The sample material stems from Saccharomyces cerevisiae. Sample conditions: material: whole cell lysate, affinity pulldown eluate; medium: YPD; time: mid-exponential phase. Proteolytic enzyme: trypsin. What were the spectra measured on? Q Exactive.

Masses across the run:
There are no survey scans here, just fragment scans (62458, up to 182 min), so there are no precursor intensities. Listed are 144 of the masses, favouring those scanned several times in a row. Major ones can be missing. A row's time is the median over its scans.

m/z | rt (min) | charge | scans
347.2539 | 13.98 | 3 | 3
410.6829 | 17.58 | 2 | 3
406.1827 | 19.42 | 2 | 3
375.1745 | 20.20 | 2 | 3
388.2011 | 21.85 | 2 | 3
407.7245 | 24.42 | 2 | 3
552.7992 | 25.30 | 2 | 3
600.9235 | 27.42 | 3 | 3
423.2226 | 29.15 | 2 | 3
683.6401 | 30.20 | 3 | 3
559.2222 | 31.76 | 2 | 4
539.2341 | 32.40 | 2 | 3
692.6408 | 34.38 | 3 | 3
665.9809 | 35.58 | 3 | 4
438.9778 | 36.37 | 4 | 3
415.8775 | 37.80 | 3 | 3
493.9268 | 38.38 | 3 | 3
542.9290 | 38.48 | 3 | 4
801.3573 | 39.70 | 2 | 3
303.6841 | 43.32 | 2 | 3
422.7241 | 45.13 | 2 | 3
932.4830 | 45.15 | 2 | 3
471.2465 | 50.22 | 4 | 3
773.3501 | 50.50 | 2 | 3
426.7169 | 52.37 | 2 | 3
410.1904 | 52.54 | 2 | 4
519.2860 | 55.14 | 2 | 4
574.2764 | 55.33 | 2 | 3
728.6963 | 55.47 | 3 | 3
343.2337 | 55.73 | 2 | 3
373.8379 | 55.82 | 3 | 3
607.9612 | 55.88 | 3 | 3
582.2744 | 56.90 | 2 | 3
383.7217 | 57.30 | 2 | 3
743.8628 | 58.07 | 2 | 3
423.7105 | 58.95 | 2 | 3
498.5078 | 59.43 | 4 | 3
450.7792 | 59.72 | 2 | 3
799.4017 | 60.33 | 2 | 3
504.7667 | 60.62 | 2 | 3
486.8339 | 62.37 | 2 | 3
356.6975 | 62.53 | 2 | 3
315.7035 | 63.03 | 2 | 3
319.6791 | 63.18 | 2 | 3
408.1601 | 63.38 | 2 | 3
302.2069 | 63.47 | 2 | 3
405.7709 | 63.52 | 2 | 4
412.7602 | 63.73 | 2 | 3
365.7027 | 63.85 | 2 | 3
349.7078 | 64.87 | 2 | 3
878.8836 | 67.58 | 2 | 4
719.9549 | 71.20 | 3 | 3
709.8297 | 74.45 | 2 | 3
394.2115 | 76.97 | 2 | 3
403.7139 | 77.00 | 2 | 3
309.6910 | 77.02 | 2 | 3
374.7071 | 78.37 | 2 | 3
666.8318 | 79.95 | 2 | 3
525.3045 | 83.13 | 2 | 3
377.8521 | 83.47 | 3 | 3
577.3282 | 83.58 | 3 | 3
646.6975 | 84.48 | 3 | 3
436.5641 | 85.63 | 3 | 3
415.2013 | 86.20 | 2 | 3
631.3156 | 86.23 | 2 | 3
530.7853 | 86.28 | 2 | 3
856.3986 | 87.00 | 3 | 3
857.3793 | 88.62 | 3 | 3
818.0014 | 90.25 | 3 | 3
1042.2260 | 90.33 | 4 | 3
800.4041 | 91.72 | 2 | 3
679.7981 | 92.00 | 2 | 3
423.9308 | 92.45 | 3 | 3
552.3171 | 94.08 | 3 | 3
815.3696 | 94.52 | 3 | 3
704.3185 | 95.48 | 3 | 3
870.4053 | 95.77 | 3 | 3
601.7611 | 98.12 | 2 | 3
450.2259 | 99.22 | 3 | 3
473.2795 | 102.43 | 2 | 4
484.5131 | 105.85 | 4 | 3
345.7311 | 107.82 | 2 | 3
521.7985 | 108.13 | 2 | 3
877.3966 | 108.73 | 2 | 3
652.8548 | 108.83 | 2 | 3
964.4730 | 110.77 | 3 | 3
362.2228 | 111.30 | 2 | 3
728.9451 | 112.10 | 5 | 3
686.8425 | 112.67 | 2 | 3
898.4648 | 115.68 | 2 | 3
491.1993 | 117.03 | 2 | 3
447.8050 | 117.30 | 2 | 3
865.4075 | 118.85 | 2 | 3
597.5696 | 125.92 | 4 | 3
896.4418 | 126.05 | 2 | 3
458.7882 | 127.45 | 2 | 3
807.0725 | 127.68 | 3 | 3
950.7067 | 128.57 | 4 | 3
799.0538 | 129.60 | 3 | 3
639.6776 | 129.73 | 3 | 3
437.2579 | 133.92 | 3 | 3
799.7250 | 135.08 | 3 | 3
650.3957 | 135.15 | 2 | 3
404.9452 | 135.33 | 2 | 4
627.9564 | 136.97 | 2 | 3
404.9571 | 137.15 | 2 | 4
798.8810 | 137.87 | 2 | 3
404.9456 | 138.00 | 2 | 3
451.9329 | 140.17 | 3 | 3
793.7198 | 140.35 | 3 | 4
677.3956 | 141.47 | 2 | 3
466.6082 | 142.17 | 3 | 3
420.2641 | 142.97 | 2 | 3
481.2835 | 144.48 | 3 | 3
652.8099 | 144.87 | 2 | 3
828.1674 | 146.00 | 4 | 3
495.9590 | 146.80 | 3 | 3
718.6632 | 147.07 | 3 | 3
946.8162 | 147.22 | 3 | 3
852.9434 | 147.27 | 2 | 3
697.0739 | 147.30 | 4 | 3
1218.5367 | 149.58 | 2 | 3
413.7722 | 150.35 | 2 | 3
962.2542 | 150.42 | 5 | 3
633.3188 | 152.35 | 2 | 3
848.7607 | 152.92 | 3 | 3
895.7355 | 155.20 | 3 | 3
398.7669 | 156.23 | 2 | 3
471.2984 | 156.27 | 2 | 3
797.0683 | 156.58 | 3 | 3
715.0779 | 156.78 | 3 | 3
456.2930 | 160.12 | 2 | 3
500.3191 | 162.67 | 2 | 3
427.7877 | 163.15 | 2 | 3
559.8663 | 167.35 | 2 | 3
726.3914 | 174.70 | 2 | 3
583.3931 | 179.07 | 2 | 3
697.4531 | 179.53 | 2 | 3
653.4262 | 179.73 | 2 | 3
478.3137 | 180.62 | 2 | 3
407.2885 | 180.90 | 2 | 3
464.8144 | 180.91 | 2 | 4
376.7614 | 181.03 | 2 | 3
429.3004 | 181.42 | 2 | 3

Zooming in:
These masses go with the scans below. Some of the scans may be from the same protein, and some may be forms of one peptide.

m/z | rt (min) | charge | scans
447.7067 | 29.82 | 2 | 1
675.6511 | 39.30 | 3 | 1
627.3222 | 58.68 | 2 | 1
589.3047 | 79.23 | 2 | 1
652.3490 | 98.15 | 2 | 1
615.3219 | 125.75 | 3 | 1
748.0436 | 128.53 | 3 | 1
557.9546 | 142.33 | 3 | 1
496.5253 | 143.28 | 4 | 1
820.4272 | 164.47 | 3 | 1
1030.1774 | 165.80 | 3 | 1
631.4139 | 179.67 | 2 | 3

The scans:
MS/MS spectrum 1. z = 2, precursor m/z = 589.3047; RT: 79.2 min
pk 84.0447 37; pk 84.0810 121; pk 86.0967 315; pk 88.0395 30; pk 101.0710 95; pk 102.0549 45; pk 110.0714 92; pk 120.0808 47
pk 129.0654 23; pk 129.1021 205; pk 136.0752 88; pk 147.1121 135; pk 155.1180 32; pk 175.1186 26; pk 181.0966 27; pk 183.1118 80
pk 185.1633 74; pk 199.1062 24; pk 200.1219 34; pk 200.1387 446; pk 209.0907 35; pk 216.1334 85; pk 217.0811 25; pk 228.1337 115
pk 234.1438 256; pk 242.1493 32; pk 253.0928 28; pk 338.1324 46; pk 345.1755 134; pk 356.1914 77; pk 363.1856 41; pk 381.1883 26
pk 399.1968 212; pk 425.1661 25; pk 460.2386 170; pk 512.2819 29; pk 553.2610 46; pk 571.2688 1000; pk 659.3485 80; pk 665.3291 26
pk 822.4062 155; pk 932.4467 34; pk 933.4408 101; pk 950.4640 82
Assigned peaks:
- a2, 200.14
- immonium L/I, 86.10
- y3, 399.20
- y1-H2O, 129.10
- y6, 822.41
- y1, 147.11
- immonium K-NH3, 84.08
- b2, 228.13
- y7-NH3, 933.44
- immonium Q, 101.07
- immonium H, 110.07
- immonium Y, 136.08
- y7, 950.46
- y5, 659.35
- b3, 356.19
- immonium F, 120.08
- immonium Q-NH3, 84.04
- internal LQ, 242.15
- immonium D, 88.04
- y4, 512.28
- internal HD, 253.09
- y3-H2O, 381.19
Ranked matches:
  NLQYFIHDK | secure

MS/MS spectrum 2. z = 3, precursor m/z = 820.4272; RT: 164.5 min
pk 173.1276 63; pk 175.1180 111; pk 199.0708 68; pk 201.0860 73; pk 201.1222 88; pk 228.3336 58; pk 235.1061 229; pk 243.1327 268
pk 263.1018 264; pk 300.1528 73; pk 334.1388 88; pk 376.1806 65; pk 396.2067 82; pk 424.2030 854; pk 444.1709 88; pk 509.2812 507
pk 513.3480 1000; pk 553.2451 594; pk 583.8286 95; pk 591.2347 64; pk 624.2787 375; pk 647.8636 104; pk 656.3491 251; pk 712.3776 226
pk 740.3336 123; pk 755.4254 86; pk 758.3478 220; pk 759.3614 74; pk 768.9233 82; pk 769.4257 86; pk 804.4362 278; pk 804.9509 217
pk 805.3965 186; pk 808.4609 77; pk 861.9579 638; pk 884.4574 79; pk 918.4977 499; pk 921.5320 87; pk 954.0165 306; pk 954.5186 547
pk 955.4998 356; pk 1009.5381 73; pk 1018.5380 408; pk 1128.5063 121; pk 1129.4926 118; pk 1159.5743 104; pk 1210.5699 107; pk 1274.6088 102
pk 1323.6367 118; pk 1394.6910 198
Assigned peaks: none made
Ranked matches: unknown

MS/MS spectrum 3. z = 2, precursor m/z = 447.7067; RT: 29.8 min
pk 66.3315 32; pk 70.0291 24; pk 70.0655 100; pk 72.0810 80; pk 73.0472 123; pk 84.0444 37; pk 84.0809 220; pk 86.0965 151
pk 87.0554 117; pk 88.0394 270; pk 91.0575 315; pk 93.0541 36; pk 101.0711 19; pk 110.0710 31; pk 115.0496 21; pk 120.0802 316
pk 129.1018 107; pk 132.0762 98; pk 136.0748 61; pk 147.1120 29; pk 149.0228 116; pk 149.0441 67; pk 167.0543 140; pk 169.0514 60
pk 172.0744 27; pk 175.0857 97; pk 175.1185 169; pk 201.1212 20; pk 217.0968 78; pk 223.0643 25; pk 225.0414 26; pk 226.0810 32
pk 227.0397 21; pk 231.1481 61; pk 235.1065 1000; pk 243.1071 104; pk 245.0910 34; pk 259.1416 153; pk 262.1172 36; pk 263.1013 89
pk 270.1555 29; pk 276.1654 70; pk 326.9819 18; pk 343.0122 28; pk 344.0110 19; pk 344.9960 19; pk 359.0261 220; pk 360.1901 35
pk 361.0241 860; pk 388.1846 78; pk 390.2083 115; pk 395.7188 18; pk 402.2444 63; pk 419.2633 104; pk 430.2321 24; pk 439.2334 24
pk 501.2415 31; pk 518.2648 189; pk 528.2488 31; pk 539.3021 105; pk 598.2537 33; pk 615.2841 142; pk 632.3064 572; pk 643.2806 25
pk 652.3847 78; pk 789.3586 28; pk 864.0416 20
Assigned peaks:
- a2, 235.11
- y5, 632.31
- immonium F, 120.08
- a1, 88.04
- y4, 518.26
- y1, 175.12
- y2-NH3, 259.14
- y5-NH3, 615.28
- immonium N, 87.06
- y3, 390.21
- internal NQ, 243.11
- b2, 263.10
- y2, 276.17
- immonium Q-NH3, 84.04
- internal FN, 262.12
- b2-H2O, 245.09
- y4-NH3, 501.24
- immonium Q, 101.07
Ranked matches:
  DFNQNTR | secure

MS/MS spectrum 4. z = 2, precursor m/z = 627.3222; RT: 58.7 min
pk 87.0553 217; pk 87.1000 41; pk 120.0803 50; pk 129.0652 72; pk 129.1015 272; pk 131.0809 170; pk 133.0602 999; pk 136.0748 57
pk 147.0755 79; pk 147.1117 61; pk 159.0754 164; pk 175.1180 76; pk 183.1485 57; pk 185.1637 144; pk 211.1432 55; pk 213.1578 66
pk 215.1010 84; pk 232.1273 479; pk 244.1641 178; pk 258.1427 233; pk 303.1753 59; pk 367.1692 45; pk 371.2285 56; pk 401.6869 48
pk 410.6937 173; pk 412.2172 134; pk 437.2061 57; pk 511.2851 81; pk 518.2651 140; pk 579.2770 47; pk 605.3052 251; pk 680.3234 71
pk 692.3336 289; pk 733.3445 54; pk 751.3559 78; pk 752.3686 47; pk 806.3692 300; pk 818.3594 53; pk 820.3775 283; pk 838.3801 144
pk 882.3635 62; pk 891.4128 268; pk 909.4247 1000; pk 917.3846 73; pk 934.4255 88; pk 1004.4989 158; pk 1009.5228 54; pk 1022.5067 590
Assigned peaks:
- b9, 909.42
- y1, 133.06
- b10, 1022.51
- y2, 232.13
- b8-H2O, 820.38
- b9-H2O, 891.41
- immonium N, 87.06
- b8-H2O^2, 410.69
- internal SA-CO, 131.08
- internal SA, 159.08
- b10-H2O, 1004.50
- internal LV-CO, 185.16
- b8, 838.38
- y2-NH3, 215.10
- b7, 751.36
- b6, 680.32
- internal LV, 213.16
- immonium Y, 136.07
- internal SALV, 371.23
- b7-H2O, 733.34
- b5, 579.28
Ranked matches:
  KYESATASALVN | secure

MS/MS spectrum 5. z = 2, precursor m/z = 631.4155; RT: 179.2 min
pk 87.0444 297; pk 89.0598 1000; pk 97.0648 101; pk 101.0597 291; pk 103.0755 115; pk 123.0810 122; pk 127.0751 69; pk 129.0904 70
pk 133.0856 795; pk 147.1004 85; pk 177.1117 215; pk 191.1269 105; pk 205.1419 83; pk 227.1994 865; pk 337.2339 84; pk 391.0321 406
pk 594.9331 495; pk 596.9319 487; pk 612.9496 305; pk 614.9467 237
Assigned peaks: none made
Ranked matches: no peptide assigned

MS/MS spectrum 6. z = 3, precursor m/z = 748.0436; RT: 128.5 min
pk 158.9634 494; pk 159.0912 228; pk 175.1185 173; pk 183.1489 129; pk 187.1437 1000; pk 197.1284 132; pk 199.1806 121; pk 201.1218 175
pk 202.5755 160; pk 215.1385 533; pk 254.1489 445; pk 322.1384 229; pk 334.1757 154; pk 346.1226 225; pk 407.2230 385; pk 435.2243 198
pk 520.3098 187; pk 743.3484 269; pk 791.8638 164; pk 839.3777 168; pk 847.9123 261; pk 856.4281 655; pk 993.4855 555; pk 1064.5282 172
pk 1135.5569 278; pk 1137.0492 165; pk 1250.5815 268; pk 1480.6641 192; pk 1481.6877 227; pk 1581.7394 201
Assigned peaks:
- a2, 187.14
- y6, 856.43
- y7, 993.49
- b2, 215.14
- b3-H2O, 254.15
- y9, 1135.56
- y5, 743.35
- y10, 1250.58
- y14^2, 847.91
- internal TGY, 322.14
- internal TED, 346.12
- y13, 1581.74
- b4, 435.22
- y12, 1480.66
- y1, 175.12
- y8, 1064.53
- internal GYI, 334.18
- b2-H2O, 197.13
Ranked matches:
  LTGYILTTEDAAHLYNQYR | secure

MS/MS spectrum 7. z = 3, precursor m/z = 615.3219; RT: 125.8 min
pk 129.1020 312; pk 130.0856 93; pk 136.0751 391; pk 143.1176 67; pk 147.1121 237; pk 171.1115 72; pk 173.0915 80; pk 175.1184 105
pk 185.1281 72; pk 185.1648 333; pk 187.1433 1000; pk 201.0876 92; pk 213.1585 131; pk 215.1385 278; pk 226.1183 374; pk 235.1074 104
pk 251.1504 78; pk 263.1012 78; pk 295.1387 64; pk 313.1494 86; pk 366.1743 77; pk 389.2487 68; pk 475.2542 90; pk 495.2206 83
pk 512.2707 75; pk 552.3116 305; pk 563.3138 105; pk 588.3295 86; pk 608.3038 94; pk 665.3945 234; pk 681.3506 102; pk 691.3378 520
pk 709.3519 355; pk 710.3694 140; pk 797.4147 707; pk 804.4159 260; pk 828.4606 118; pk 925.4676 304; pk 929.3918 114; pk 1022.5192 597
Assigned peaks:
- internal LT-CO, 187.14
- y7, 797.41
- y9, 1022.52
- b6-H2O, 691.34
- internal PQ, 226.12
- b6, 709.35
- y8, 925.47
- internal LT, 215.14
- b7-H2O, 804.42
- y1, 175.12
- y5, 563.31
- internal SF, 235.11
- a6, 681.35
- b5, 608.30
- internal PQS, 313.15
- b4, 495.22
- b2, 251.15
- b3, 366.17
- internal PQS-H2O, 295.14
Ranked matches:
  HLDELTIPQSFSTSLR | secure

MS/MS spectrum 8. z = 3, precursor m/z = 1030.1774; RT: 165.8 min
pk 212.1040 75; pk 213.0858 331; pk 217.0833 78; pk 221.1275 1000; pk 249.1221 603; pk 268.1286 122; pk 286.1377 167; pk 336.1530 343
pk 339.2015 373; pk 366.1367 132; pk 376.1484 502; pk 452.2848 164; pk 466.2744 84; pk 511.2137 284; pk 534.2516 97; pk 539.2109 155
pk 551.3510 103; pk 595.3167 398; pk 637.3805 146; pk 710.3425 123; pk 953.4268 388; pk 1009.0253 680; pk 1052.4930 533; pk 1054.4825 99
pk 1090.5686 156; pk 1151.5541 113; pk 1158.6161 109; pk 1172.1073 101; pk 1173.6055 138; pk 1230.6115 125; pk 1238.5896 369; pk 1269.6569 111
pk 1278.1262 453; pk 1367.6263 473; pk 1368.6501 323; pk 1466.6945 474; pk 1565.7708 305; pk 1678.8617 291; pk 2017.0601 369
Assigned peaks:
- a2, 221.13
- y17^2, 1009.03
- b2, 249.12
- y8, 1052.49
- internal PDY, 376.15
- y12, 1466.69
- y11, 1367.63
- y21^2, 1278.13
- y4, 595.32
- y7, 953.43
- internal PLQ, 339.20
- y10, 1238.59
- y17, 2017.06
- b3, 336.15
- internal PD, 213.09
- y23-NH3^2, 1368.65
- y13, 1565.77
- y14, 1678.86
- internal SPT, 286.14
- internal PLQL, 452.28
- y18^2, 1090.57
- internal PDYY, 539.21
- y5, 710.34
- internal SPT-H2O, 268.13
- y9, 1151.55
- internal PLQLV, 551.35
- b5, 534.25
- y3, 466.27
Ranked matches:
  TFSPTPDYYPLQLVVESVVNEDERYK | secure

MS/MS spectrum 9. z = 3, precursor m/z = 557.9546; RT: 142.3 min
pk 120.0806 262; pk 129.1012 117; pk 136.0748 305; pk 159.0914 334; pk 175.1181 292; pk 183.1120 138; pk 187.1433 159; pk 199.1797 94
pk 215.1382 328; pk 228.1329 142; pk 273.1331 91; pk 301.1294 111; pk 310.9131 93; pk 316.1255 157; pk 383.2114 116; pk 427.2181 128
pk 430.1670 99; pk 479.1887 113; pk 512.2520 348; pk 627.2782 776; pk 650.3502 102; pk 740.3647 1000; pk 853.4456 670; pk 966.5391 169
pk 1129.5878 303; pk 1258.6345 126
Assigned peaks:
- y6, 740.36
- y5, 627.28
- y7, 853.45
- y4, 512.25
- immonium W, 159.09
- immonium Y, 136.07
- y9, 1129.59
- y1, 175.12
- y8, 966.54
- internal WE, 316.13
- b2, 228.13
- y10, 1258.63
- y3, 383.21
- internal WEY, 479.19
- internal NW, 301.13
- internal NWE, 430.17
- internal NW-CO, 273.13
Ranked matches:
  INWEYIIIDEAHR | secure

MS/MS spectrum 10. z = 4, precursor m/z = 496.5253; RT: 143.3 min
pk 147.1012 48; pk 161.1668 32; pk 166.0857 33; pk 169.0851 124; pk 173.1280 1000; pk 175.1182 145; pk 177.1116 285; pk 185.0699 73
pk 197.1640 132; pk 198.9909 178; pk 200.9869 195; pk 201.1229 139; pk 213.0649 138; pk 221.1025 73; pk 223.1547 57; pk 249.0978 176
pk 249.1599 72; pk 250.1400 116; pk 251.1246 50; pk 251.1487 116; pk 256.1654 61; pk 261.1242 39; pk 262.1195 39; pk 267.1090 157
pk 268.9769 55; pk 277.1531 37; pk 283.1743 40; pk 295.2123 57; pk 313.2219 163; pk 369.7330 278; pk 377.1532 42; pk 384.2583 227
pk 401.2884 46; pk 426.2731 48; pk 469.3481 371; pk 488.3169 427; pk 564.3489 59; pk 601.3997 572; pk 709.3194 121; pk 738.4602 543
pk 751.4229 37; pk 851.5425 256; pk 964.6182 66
Assigned peaks:
- a2, 173.13
- y5, 601.40
- y6, 738.46
- y4, 488.32
- y6^2, 369.73
- y7, 851.54
- y3-NH3, 384.26
- internal EH-H2O, 249.10
- internal EH, 267.11
- y1, 175.12
- b2, 201.12
- b6, 709.32
- internal LH, 251.15
- internal YL-CO, 249.16
- y8, 964.62
- y9^2, 564.35
- internal LH-CO, 223.15
- y7^2, 426.27
- y3, 401.29
- internal NF, 262.12
- internal YL, 277.15
Ranked matches:
  SLEHQNFYLLHLSLLR | secure

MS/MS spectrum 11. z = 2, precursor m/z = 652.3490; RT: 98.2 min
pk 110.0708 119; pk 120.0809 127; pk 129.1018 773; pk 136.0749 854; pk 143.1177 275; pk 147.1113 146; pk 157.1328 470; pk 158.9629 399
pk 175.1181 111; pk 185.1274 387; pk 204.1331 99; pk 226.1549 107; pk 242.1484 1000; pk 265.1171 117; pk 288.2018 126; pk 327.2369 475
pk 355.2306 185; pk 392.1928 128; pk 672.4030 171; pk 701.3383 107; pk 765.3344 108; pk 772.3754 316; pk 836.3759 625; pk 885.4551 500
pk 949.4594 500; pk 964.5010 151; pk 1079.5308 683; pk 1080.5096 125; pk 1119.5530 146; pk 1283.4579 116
Assigned peaks:
- b3, 242.15
- y1-H2O, 129.10
- y8, 836.38
- y9-CH4SO, 885.46
- y9, 949.46
- a4, 327.24
- a2, 157.13
- b2, 185.13
- y8-CH4SO, 772.38
- b4, 355.23
- y11, 1119.55
- y1, 147.11
- y7, 765.33
- y7-CH4SO, 701.34
- y2, 204.13
Ranked matches:
  IAGILADEM(+15.99)GLGK | secure

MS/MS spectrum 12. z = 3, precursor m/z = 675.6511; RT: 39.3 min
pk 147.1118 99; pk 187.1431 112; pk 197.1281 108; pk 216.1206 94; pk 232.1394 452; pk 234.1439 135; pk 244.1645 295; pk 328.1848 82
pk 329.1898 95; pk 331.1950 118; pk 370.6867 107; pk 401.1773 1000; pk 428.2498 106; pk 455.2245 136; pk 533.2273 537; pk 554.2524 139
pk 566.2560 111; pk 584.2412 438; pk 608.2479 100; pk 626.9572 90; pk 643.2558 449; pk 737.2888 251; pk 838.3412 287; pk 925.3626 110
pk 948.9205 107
Assigned peaks:
- y2, 244.16
- y7, 838.34
- y6, 737.29
- y3, 331.20
- y8, 925.36
- b4, 428.25
- y5, 608.25
- y1, 147.11
Ranked matches:
  KGEIKPSSGTNSTEC(+45.99)QSPK as its M+1 isotope | favoured
  KGEIKPSSGTN(+0.98)STEC(+45.99)QSPK | outside chance
The extra dalton could be deamidation or an isotope peak.

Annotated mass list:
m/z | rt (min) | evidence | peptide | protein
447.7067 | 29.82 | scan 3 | DFNQNTR | XRN1
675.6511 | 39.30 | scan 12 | KGEIKPSSGTNSTEC(+45.99)QSPK as its M+1 isotope (uncertain) | XRN1
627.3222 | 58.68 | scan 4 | KYESATASALVN | RPS13
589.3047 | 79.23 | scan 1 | NLQYFIHDK | XRN1
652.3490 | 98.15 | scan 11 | IAGILADEM(+15.99)GLGK | ISW1
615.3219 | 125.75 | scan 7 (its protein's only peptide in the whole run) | HLDELTIPQSFSTSLR | GRC3 (rests on one peptide)
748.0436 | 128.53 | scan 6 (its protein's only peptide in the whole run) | LTGYILTTEDAAHLYNQYR | IRC20 (rests on one peptide)
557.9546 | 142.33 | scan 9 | INWEYIIIDEAHR | ISW1
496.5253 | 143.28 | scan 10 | SLEHQNFYLLHLSLLR | XRN1
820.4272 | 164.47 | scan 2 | unknown | -
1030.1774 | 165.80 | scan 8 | TFSPTPDYYPLQLVVESVVNEDERYK | XRN1
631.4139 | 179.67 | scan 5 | likely an ethoxylated polymer, in a series with steps of C2H4O | -

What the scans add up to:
- Scans 1, 3, 8, 10 and 12: 5 peptides of 5'-3' exoribonuclease 1 (XRN1, P22147). These scans cover residues 146-154, 193-199, 239-254, 887-912 and 1494-1512 of its 1528 residues.
- Scans 9 and 11: 2 peptides of ISWI chromatin-remodeling complex ATPase ISW1 (ISW1, P38144). These scans cover residues 215-227 and 316-328 of its 1129 residues.